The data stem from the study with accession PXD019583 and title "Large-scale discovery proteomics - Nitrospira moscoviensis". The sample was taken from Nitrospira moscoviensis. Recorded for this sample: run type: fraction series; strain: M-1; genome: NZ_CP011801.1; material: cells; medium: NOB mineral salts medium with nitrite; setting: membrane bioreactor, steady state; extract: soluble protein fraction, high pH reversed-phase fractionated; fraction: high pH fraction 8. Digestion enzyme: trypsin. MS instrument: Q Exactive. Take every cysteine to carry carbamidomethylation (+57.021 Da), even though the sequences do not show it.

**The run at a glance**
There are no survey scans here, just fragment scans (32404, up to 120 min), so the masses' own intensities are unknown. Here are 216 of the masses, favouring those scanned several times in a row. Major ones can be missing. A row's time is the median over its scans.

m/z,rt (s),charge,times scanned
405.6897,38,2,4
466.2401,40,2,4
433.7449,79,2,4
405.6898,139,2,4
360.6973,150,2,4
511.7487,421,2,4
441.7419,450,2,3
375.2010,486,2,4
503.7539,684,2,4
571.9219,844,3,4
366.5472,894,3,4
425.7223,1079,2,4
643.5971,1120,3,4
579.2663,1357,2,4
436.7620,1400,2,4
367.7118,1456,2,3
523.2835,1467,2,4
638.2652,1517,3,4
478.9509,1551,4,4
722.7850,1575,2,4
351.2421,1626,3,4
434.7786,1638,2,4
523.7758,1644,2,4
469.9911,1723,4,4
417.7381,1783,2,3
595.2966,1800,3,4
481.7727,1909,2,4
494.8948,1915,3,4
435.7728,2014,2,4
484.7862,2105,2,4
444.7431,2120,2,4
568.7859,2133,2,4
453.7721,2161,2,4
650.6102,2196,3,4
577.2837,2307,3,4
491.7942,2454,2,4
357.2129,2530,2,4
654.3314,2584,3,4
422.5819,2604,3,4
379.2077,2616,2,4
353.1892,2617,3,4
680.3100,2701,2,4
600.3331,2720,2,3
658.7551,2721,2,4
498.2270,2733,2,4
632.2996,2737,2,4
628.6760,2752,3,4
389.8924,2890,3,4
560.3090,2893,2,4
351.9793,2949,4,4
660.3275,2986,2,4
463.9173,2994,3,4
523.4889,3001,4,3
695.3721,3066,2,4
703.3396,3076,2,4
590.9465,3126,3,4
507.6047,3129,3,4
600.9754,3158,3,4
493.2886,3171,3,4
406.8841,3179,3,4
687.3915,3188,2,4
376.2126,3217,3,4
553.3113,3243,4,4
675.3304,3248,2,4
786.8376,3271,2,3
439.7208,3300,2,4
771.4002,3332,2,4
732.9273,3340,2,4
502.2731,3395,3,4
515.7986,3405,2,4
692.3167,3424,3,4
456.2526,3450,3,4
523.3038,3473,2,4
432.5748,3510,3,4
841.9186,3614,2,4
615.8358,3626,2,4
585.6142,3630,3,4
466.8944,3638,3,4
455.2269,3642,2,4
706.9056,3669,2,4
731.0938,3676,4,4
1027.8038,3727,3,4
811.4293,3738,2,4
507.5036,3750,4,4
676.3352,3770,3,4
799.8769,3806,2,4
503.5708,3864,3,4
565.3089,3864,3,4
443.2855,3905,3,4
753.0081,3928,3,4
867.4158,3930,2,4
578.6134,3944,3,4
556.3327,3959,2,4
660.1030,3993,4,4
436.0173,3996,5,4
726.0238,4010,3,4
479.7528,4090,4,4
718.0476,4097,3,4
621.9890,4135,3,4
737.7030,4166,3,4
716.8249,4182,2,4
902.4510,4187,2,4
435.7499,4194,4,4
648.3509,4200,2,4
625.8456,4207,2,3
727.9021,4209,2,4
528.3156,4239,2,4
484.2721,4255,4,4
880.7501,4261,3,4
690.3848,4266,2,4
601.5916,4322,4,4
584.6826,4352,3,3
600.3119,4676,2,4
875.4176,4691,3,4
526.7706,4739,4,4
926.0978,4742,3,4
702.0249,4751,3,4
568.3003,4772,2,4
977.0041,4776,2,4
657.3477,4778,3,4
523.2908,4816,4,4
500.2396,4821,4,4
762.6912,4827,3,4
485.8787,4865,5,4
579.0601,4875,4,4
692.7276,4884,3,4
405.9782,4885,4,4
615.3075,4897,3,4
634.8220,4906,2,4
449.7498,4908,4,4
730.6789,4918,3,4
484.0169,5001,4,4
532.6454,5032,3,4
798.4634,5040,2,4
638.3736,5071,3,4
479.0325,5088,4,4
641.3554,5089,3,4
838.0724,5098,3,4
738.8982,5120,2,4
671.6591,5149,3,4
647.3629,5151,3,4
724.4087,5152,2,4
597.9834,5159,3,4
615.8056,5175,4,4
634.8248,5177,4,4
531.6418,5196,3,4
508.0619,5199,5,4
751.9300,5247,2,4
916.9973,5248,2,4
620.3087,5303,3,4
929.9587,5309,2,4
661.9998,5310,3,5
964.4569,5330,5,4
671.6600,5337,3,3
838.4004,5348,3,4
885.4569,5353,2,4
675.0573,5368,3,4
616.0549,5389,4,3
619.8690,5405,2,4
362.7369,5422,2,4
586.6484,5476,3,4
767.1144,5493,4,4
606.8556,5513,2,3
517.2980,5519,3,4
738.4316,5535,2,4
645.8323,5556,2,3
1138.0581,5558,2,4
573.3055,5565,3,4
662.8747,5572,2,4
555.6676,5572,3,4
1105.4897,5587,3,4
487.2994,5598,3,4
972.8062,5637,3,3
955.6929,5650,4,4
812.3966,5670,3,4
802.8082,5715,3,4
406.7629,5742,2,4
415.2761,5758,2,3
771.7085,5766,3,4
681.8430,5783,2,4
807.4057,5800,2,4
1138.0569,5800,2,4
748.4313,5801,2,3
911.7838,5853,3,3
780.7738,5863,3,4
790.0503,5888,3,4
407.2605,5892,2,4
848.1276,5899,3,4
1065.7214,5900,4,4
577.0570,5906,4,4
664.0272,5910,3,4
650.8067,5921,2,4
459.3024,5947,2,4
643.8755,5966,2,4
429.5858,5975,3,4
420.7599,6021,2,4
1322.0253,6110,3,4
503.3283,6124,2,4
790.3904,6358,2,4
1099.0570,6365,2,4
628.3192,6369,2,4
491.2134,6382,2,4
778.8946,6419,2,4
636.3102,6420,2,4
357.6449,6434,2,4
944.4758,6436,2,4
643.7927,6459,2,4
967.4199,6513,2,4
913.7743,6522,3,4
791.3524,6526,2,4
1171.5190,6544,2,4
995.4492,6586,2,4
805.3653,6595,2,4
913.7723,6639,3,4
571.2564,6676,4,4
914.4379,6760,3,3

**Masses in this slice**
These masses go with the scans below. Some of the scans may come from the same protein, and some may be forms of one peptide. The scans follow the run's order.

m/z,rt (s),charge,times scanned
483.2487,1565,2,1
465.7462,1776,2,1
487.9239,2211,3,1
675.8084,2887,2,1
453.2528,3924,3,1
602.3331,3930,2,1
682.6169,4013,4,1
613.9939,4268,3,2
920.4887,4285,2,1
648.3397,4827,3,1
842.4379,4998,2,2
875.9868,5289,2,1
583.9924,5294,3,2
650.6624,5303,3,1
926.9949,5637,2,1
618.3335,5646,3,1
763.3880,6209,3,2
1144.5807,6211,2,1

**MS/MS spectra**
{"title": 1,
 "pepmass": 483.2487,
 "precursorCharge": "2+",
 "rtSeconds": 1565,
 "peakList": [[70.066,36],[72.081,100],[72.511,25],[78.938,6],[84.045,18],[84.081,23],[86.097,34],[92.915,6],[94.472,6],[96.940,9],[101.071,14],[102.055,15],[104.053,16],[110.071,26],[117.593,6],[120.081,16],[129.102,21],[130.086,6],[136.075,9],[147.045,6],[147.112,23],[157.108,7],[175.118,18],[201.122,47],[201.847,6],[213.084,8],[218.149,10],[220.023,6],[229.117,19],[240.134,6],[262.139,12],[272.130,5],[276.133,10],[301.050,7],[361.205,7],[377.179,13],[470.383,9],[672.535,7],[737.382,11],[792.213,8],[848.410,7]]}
Match: VETFQVDK - 98%
From: Adenylosuccinate synthetase (purA, A0A0K2GHK8)
What each peak is:
147.112	y1
262.139	y2
361.205	y3
737.382	y6
229.117	b2
129.102	y1-H2O
130.086	y1-NH3
848.410	y7-H2O
201.122	a2
377.179	int. TFQ
72.081	immonium V
84.045	immonium E-H2O
84.081	immonium K-NH3
101.071	immonium Q
102.055	immonium E
120.081	immonium F

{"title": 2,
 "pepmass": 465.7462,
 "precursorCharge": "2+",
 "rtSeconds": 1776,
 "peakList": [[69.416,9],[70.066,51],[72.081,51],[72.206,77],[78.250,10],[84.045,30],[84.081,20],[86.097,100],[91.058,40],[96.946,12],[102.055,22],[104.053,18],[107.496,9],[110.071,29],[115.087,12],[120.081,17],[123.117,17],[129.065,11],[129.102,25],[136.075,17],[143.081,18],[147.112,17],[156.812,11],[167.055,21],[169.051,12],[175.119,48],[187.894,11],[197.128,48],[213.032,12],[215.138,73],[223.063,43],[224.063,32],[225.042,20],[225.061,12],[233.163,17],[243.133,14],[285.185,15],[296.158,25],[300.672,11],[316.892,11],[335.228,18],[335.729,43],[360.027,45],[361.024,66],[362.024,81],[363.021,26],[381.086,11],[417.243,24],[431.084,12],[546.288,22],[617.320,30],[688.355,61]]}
Match: EIAAELER - 99%
From: UDP-2,3-diacylglucosamine pyrophosphatase (NITMOv2_3535, A0A0K2GH48)
What each peak is:
175.119	y1
417.243	y3
546.288	y4
617.320	y5
688.355	y6
243.133	b2
296.158	b3-H2O
102.055	a1
215.138	a2
84.045	immonium E-H2O
86.097	immonium L/I

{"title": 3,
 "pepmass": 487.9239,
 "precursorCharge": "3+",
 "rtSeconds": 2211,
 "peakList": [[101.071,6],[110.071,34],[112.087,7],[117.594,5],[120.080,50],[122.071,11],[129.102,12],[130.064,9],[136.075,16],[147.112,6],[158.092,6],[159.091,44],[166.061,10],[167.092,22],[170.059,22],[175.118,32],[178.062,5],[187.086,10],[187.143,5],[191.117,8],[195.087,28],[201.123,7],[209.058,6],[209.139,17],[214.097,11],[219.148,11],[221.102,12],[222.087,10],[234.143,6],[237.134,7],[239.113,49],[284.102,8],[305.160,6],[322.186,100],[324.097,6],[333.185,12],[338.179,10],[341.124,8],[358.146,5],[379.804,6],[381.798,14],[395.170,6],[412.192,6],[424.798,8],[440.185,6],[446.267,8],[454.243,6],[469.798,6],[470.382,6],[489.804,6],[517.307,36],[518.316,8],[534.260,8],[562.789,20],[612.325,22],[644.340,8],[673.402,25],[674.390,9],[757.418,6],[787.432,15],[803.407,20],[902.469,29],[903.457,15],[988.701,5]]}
Match: THVFSTVRPDFR - 90%
From: UDP-2,3-diacylglucosamine pyrophosphatase (NITMOv2_3535, A0A0K2GH48)
What each peak is:
175.118	y1
322.186	y2
534.260	y4
562.789	y9²⁺
612.325	y10²⁺
454.243	y11³⁺
239.113	b2
338.179	b3
158.092	y1-NH3
305.160	y2-NH3
221.102	b2-H2O
110.071	immonium H
112.087	immonium R-NH3
120.080	immonium F

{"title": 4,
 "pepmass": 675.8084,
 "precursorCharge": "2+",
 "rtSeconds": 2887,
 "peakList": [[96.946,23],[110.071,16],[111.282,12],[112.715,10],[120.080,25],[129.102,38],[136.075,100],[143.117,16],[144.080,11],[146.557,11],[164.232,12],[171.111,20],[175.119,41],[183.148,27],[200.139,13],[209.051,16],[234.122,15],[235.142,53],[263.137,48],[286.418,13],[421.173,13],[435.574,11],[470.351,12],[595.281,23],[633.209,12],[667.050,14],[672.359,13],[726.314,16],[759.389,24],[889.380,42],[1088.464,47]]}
Match: VYAQYMGYAER - 99%
From: Adenylosuccinate synthetase (purA, A0A0K2GHK8)
What each peak is:
175.119	y1
595.281	y5
726.314	y6
889.380	y7
1088.464	y9
263.137	b2
235.142	a2
136.075	immonium Y

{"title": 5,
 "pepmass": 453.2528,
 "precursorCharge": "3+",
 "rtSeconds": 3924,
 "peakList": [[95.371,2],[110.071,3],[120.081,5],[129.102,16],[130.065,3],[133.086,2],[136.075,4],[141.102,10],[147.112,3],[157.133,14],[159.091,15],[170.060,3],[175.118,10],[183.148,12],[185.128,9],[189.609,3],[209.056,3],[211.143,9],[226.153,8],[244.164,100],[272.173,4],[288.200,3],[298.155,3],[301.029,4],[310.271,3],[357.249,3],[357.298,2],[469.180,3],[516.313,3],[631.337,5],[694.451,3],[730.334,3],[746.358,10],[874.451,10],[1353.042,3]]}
Match: LALWKDDDILR - 99%
From: UDP-2,3-diacylglucosamine pyrophosphatase (NITMOv2_3535, A0A0K2GH48)
What each peak is:
175.118	y1
288.200	y2
516.313	y4
631.337	y5
746.358	y6
874.451	y7
185.128	b2
157.133	a2
159.091	immonium W

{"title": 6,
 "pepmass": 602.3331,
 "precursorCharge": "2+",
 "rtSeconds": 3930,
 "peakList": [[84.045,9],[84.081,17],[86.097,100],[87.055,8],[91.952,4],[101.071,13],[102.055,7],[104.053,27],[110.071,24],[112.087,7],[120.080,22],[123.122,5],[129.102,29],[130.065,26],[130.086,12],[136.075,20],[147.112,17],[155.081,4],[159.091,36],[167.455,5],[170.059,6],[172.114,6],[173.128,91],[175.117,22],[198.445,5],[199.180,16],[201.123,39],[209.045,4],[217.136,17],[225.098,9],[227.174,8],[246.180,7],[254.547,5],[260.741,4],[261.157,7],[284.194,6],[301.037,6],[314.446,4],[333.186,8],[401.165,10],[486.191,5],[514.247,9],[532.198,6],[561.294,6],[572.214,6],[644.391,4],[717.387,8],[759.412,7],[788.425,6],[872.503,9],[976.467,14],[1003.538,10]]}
Match: TVMLDGDLLVK - 99%
From: UDP-2,3-diacylglucosamine pyrophosphatase (NITMOv2_3535, A0A0K2GH48)
What each peak is:
147.112	y1
246.180	y2
644.391	y6
759.412	y7
872.503	y8
1003.538	y9
201.123	b2
129.102	y1-H2O
130.086	y1-NH3
173.128	a2
401.165	int. LDGD
84.081	immonium K-NH3
86.097	immonium L/I
104.053	immonium M
Likely also present: ILGMAGVLDSAR, charge 2, m/z 601.83; its peaks: y1 175.117, b2 227.174, b3 284.194, y3 333.186, y5 561.294, y7 717.387, y8 788.425

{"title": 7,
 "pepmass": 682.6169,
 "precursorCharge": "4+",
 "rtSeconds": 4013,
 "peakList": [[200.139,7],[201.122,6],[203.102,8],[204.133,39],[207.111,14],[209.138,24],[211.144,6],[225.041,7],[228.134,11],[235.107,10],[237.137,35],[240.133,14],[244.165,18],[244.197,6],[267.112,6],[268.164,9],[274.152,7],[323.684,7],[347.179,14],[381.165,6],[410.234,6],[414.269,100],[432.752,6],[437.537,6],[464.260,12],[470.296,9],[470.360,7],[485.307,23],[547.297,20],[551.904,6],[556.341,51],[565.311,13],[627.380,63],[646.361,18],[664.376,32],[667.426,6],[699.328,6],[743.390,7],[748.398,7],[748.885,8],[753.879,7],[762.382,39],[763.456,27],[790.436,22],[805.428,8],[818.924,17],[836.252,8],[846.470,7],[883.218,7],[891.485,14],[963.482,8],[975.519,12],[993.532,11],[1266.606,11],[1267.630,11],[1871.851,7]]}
Match: HVQVTVVTESGEKELVTTYAAAPIGK - 99%
From: Gamma-glutamylcyclotransferase (NITMOv2_1740, A0A0K2GB37)
What each peak is:
204.133	y2
414.269	y4
485.307	y5
556.341	y6
627.380	y7
790.436	y8
891.485	y9
237.137	b2
464.260	b4
565.311	b5
664.376	b6
763.456	b7
432.752	b8²⁺
993.532	b9
762.382	b14²⁺
818.924	b15²⁺
748.398	b21³⁺
347.179	b3-H2O
547.297	b5-H2O
274.152	b5-H2O²⁺
646.361	b6-H2O
323.684	b6-H2O²⁺
846.470	b8-H2O
975.519	b9-H2O
753.879	b14-NH3²⁺
209.138	a2
200.139	int. VQ-CO
201.122	int. VT
203.102	int. TT
207.111	int. YA-CO
211.144	int. PI
228.134	int. VQ
235.107	int. YA
240.133	int. AAP
268.164	int. PIG
470.296	int. KELV

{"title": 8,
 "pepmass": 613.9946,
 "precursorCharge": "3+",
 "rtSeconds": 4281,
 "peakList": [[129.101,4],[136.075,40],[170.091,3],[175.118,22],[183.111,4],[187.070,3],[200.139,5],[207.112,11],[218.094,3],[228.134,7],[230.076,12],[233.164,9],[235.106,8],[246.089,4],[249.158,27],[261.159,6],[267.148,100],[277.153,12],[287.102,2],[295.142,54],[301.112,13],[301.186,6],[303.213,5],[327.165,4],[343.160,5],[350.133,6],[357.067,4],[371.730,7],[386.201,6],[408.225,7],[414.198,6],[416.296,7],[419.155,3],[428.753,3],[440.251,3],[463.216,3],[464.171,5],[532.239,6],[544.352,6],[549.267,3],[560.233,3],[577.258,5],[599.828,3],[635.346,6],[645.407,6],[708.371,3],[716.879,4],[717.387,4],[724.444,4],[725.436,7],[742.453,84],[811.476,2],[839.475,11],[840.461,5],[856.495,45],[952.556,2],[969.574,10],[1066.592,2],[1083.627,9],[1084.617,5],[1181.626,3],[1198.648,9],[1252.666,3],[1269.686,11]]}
Match: FFLYADNLNPTQLKR - 99%
From: Gamma-glutamylcyclotransferase (NITMOv2_1740, A0A0K2GB37)
What each peak is:
175.118	y1
303.213	y2
416.296	y3
544.352	y4
645.407	y5
742.453	y6
371.730	y6²⁺
856.495	y7
428.753	y7²⁺
969.574	y8
1083.627	y9
1198.648	y10
599.828	y10²⁺
1269.686	y11
635.346	y11²⁺
716.879	y12²⁺
295.142	b2
408.225	b3
200.139	y3-NH3²⁺
724.444	y6-H2O
839.475	y7-NH3
952.556	y8-NH3
1066.592	y9-NH3
1181.626	y10-NH3
1252.666	y11-NH3
708.371	y12-NH3²⁺
267.148	a2
187.070	int. AD
207.112	int. YA-CO
228.134	int. NL
230.076	int. DN
233.164	int. FL-CO
235.106	int. YA
249.158	int. LY-CO
261.159	int. FL
277.153	int. LY
301.112	int. ADN
327.165	int. PTQ
343.160	int. DNL
350.133	int. YAD
414.198	int. ADNL
440.251	int. PTQL
463.216	int. LYAD
136.075	immonium Y
717.387	y12²⁺+i

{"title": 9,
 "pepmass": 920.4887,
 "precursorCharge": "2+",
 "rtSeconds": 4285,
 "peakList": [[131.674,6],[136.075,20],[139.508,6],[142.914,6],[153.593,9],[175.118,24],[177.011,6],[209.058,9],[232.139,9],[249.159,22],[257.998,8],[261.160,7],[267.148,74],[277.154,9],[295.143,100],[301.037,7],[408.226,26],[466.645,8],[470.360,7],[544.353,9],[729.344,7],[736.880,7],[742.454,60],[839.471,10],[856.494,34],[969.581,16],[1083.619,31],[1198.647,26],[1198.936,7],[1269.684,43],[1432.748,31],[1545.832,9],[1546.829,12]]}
Same neutral mass as scan 8, in a different charge state and at about the same time. Shared peaks include scan 8's y1, y4, y6, y7, y8, y9, y10 and y11.
Match: FFLYADNLNPTQLKR - 99%
From: Gamma-glutamylcyclotransferase (NITMOv2_1740, A0A0K2GB37)
What each peak is:
175.118	y1
544.353	y4
742.454	y6
856.494	y7
969.581	y8
1083.619	y9
1198.647	y10
1269.684	y11
1432.748	y12
1545.832	y13
295.143	b2
408.226	b3
839.471	y7-NH3
267.148	a2
249.159	int. LY-CO
261.160	int. FL
277.154	int. LY
136.075	immonium Y
1546.829	y13+i

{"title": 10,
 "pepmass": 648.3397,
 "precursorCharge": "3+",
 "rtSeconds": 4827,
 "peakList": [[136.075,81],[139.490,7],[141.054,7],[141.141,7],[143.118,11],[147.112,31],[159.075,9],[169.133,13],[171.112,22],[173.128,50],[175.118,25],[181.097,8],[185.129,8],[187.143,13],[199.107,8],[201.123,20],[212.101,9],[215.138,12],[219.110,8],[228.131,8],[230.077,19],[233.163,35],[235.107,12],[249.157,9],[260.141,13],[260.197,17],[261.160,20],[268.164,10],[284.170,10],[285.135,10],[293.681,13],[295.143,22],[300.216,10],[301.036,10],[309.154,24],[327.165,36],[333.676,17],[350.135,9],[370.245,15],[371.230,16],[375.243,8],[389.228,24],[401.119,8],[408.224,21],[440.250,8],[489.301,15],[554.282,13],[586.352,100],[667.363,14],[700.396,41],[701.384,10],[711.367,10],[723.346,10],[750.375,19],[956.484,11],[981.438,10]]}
Match: MKFFLYADNLNPTQLK - 99%
From: Gamma-glutamylcyclotransferase (NITMOv2_1740, A0A0K2GB37)
What each peak is:
147.112	y1
260.197	y2
489.301	y4
586.352	y5
293.681	y5²⁺
700.396	y6
260.141	b2
554.282	b4
667.363	b5
370.245	y3-H2O
371.230	y3-NH3
309.154	int. PTQ-H2O
327.165	int. PTQ
350.135	int. YAD
408.224	int. FFL
440.250	int. PTQL
136.075	immonium Y

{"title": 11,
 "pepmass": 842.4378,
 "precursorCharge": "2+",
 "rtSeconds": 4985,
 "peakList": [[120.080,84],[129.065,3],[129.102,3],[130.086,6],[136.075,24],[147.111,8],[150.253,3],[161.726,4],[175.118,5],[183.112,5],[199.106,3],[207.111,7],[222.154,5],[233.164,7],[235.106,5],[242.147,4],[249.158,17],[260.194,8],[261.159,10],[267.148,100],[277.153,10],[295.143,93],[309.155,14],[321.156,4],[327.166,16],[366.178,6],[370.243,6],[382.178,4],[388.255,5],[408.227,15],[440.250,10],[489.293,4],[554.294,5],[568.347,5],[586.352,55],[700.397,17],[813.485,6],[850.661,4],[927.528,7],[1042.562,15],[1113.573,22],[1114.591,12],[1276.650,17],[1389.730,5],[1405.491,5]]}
Relative to scan 8, this peptide measures about 156.10 Da lighter. Recurring here: that scan's b2 and b3. Shifted by that mass: that scan's y2 to 147.111 (y1 here), y3 to 260.194 (y2 here), y4 to 388.255 (y3 here), y5 to 489.293 (y4 here), y6 to 586.352 (y5 here).
Match: FFLYADNLNPTQLK - 99%
From: Gamma-glutamylcyclotransferase (NITMOv2_1740, A0A0K2GB37)
What each peak is:
147.111	y1
260.194	y2
388.255	y3
489.293	y4
586.352	y5
700.397	y6
813.485	y7
927.528	y8
1042.562	y9
1113.573	y10
1276.650	y11
1389.730	y12
295.143	b2
408.227	b3
129.102	y1-H2O
130.086	y1-NH3
370.243	y3-H2O
568.347	y5-H2O
267.148	a2
199.106	int. PT
207.111	int. YA-CO
233.164	int. FL-CO
235.106	int. YA
242.147	int. QL
249.158	int. LY-CO
261.159	int. FL
277.153	int. LY
309.155	int. PTQ-H2O
327.166	int. PTQ
440.250	int. PTQL
120.080	immonium F
136.075	immonium Y

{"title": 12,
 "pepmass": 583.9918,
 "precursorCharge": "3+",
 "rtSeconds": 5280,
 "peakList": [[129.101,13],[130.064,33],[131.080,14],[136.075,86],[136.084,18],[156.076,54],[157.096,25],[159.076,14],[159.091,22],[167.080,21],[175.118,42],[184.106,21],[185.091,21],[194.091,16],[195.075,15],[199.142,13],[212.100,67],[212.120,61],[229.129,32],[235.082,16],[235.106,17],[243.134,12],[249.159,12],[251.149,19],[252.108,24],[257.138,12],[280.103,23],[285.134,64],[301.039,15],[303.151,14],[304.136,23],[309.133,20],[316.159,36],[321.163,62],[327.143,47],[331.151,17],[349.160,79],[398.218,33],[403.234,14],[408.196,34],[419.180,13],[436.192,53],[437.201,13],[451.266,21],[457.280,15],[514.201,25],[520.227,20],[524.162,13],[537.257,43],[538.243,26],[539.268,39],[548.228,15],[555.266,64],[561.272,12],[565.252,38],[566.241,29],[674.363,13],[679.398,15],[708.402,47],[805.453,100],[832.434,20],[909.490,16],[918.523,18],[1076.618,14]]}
Match: GTYIFHLIPSGILYR - 90%
From: Adenylosuccinate synthetase (purA, A0A0K2GHK8)
What each peak is:
175.118	y1
451.266	y3
708.402	y6
805.453	y7
403.234	y7²⁺
159.076	b2
832.434	b7
131.080	a2
398.218	int. IFH
136.075	immonium Y

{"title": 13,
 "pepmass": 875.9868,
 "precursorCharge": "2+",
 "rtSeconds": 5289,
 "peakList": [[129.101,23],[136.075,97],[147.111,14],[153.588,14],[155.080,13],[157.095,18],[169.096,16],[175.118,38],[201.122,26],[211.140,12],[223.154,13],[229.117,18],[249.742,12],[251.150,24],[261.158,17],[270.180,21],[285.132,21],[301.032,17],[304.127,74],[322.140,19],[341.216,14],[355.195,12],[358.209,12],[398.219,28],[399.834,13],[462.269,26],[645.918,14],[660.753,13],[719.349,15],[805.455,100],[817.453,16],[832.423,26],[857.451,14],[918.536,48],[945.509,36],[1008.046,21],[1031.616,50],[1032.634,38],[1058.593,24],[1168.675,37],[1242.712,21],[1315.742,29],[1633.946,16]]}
Match: GTYIFHLIPSGILYR with an M+1 precursor - 99%
From: Adenylosuccinate synthetase (purA, A0A0K2GHK8)
What each peak is:
175.118	y1
805.455	y7
918.536	y8
1031.616	y9
1168.675	y10
1315.742	y11
322.140	b3
719.349	b6
832.423	b7
945.509	b8
304.127	b3-H2O
223.154	int. HL-CO
251.150	int. HL
261.158	int. IF
285.132	int. FH
355.195	int. IPSG
398.219	int. IFH
136.075	immonium Y

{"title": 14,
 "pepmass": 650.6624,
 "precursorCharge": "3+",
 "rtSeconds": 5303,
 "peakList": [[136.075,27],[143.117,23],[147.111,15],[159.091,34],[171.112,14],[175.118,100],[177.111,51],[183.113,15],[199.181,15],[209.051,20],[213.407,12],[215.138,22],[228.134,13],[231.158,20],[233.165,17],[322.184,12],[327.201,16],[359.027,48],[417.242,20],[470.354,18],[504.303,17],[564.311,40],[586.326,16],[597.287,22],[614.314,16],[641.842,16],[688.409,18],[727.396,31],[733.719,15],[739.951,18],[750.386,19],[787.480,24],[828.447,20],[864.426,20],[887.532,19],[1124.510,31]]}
Match: KLEENLVEMNWFLER - 99%
From: Adenylosuccinate synthetase (purA, A0A0K2GHK8)
What each peak is:
175.118	y1
417.242	y3
564.311	y4
750.386	y5
864.426	y6
1124.510	y8
614.314	b5
727.396	b6
177.111	b3-H2O²⁺
597.287	b5-NH3
228.134	int. NL
327.201	int. NLV
159.091	immonium W

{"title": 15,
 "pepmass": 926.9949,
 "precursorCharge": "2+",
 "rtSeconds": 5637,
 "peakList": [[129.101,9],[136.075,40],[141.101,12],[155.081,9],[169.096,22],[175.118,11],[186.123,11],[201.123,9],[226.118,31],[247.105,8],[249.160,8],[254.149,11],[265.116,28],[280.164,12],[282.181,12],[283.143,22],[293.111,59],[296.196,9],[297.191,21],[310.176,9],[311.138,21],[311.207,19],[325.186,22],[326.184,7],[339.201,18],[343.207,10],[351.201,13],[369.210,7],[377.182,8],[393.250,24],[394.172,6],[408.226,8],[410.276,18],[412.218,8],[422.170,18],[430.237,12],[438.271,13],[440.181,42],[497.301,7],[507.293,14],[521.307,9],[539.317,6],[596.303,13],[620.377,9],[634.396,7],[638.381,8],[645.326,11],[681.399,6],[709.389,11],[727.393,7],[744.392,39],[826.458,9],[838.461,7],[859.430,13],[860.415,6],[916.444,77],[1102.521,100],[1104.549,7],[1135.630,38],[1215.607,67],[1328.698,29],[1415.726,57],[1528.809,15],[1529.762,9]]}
Match: VGPALSLLWGDVTNSPAR - 99%
From: YkgJ family cysteine cluster protein (NITMOv2_4417, A0A0K2GJI4)
What each peak is:
175.118	y1
343.207	y3
430.237	y4
645.326	y6
744.392	y7
859.430	y8
916.444	y9
1102.521	y10
1215.607	y11
1328.698	y12
1415.726	y13
1528.809	y14
254.149	b3
325.186	b4
438.271	b5
638.381	b7
326.184	y3-NH3
507.293	b6-H2O
620.377	b7-H2O
129.101	a2
297.191	a4
410.276	a5
141.101	int. PA-CO
155.081	int. GP
169.096	int. PA
201.123	int. LS
226.118	int. GPA
282.181	int. PAL
339.201	int. GPAL
369.210	int. PALS

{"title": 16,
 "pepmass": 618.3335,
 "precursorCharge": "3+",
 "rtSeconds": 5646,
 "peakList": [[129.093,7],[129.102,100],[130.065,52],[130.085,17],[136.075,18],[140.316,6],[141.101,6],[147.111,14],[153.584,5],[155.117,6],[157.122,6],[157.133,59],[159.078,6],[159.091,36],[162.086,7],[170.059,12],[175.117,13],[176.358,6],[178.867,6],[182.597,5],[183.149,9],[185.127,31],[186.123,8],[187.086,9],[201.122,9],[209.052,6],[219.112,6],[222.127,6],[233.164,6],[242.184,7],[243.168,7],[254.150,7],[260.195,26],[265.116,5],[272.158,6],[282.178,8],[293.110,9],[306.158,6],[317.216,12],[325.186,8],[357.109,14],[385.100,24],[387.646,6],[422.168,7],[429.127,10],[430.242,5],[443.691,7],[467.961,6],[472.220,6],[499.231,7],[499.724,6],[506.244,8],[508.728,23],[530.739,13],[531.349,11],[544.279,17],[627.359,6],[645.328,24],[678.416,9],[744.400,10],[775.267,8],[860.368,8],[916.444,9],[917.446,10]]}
Same neutral mass as scan 15, at another charge and at about the same time. Recurring here: scan 15's b3, b4, y1, y4, y6, y7 and y9.
Match: VGPALSLLWGDVTNSPAR - 90%
From: YkgJ family cysteine cluster protein (NITMOv2_4417, A0A0K2GJI4)
What each peak is:
175.117	y1
430.242	y4
544.279	y5
645.328	y6
744.400	y7
916.444	y9
254.150	b3
325.186	b4
129.102	a2
272.158	int. ALS
282.178	int. PAL
472.220	int. LWGD
159.091	immonium W
917.446	y9+i

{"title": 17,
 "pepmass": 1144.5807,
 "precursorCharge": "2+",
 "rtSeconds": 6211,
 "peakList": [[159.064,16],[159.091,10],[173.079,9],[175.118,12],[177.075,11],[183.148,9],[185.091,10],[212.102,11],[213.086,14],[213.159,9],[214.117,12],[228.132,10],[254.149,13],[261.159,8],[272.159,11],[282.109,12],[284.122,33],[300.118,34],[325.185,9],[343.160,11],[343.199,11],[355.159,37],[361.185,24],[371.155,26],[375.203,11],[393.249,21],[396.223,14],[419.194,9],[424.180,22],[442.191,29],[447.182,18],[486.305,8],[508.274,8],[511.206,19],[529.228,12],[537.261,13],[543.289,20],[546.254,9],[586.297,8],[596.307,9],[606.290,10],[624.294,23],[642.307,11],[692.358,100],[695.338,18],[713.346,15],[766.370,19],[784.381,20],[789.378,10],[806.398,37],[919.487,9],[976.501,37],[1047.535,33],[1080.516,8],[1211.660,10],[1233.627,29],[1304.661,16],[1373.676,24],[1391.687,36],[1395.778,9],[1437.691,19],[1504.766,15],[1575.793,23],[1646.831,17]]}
Match: SPDAASLAALSAWAGLNPSDFVK - 99%
From: XRE family transcriptional regulator (NITMOv2_4844, A0A0K2GKR1)
What each peak is:
393.249	y3
508.274	y4
692.358	y6
806.398	y7
919.487	y8
976.501	y9
1047.535	y10
1233.627	y11
1304.661	y12
1391.687	y13
1504.766	y14
1575.793	y15
1646.831	y16
185.091	b2
300.118	b3
371.155	b4
442.191	b5
529.228	b6
642.307	b7
713.346	b8
784.381	b9
789.378	y7-NH3
1373.676	y13-H2O
282.109	b3-H2O
424.180	b5-H2O
511.206	b6-H2O
624.294	b7-H2O
695.338	b8-H2O
766.370	b9-H2O
343.160	a4
212.102	int. NP
213.086	int. PD
228.132	int. LN
254.149	int. ASL-H2O
272.159	int. ASL
284.122	int. PDA
325.185	int. LNP
343.199	int. AASL
355.159	int. PDAA
447.182	int. PSDF
546.254	int. PSDFV
159.091	immonium W

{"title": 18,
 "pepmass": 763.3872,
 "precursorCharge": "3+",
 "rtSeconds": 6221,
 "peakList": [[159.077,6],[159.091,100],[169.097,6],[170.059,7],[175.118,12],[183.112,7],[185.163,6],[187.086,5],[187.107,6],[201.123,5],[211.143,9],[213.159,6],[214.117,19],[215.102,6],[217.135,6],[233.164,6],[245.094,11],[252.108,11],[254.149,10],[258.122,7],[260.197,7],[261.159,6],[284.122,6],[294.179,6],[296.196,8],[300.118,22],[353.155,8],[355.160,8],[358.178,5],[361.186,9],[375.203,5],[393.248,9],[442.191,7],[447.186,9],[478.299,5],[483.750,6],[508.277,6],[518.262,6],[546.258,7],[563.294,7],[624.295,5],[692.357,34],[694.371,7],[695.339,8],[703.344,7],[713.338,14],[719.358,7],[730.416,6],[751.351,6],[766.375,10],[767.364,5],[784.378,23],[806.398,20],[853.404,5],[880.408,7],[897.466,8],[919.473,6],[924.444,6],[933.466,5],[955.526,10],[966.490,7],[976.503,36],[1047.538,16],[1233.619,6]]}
The same neutral mass as scan 17, in a different charge state and at about the same time. Recurring here: that scan's b9, y3, y4, y6, y7, y9, y10 and y11.
Match: SPDAASLAALSAWAGLNPSDFVK - 99%
From: XRE family transcriptional regulator (NITMOv2_4844, A0A0K2GKR1)
What each peak is:
393.248	y3
508.277	y4
692.357	y6
806.398	y7
976.503	y9
1047.538	y10
1233.619	y11
300.118	b3
442.191	b5
713.338	b8
784.378	b9
897.466	b10
624.295	b7-H2O
766.375	b9-H2O
966.490	b11-H2O
159.077	int. AS
183.112	int. SL-H2O
201.123	int. SL
258.122	int. AW
284.122	int. PDA
355.160	int. PDAA
447.186	int. PSDF
159.091	immonium W

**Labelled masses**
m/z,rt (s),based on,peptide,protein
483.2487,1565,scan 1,VETFQVDK,purA
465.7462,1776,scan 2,EIAAELER,"UDP-2,3-diacylglucosamine pyrophosphatase (A0A0K2GH48)"
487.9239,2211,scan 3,THVFSTVRPDFR,"UDP-2,3-diacylglucosamine pyrophosphatase (A0A0K2GH48)"
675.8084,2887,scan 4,VYAQYMGYAER,purA
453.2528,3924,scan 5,LALWKDDDILR,"UDP-2,3-diacylglucosamine pyrophosphatase (A0A0K2GH48)"
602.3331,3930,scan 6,TVMLDGDLLVK,"UDP-2,3-diacylglucosamine pyrophosphatase (A0A0K2GH48)"
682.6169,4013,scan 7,HVQVTVVTESGEKELVTTYAAAPIGK,Gamma-glutamylcyclotransferase (A0A0K2GB37)
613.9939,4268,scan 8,FFLYADNLNPTQLKR,Gamma-glutamylcyclotransferase (A0A0K2GB37)
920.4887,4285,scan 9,FFLYADNLNPTQLKR,Gamma-glutamylcyclotransferase (A0A0K2GB37)
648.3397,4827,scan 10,MKFFLYADNLNPTQLK,Gamma-glutamylcyclotransferase (A0A0K2GB37)
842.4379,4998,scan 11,FFLYADNLNPTQLK,Gamma-glutamylcyclotransferase (A0A0K2GB37)
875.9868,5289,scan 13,GTYIFHLIPSGILYR with an M+1 precursor,purA
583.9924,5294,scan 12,GTYIFHLIPSGILYR,purA
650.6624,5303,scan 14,KLEENLVEMNWFLER,purA
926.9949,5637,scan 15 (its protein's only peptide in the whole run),VGPALSLLWGDVTNSPAR,YkgJ family cysteine cluster protein (A0A0K2GJI4) (rests on one peptide)
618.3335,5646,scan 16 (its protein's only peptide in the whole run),VGPALSLLWGDVTNSPAR,YkgJ family cysteine cluster protein (A0A0K2GJI4) (rests on one peptide)
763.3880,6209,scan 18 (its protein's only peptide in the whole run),SPDAASLAALSAWAGLNPSDFVK,XRE family transcriptional regulator (A0A0K2GKR1) (rests on one peptide)
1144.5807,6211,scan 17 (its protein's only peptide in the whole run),SPDAASLAALSAWAGLNPSDFVK,XRE family transcriptional regulator (A0A0K2GKR1) (rests on one peptide)

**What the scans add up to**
- Scans 1, 4, 12, 13 and 14: 4 peptides of Adenylosuccinate synthetase (purA, A0A0K2GHK8). These scans cover residues 48-62, 160-174 and 178-196 of its 438 residues.
- Scans 2, 3, 5 and 6: 4 peptides of UDP-2,3-diacylglucosamine pyrophosphatase (NITMOv2_3535, A0A0K2GH48). These scans cover residues 87-98, 106-124 and 251-261 of its 280 residues.
- Scans 7, 8, 9, 10 and 11: 4 peptides of Gamma-glutamylcyclotransferase (NITMOv2_1740, A0A0K2GB37). These scans cover residues 1-17 and 88-113 of its 147 residues.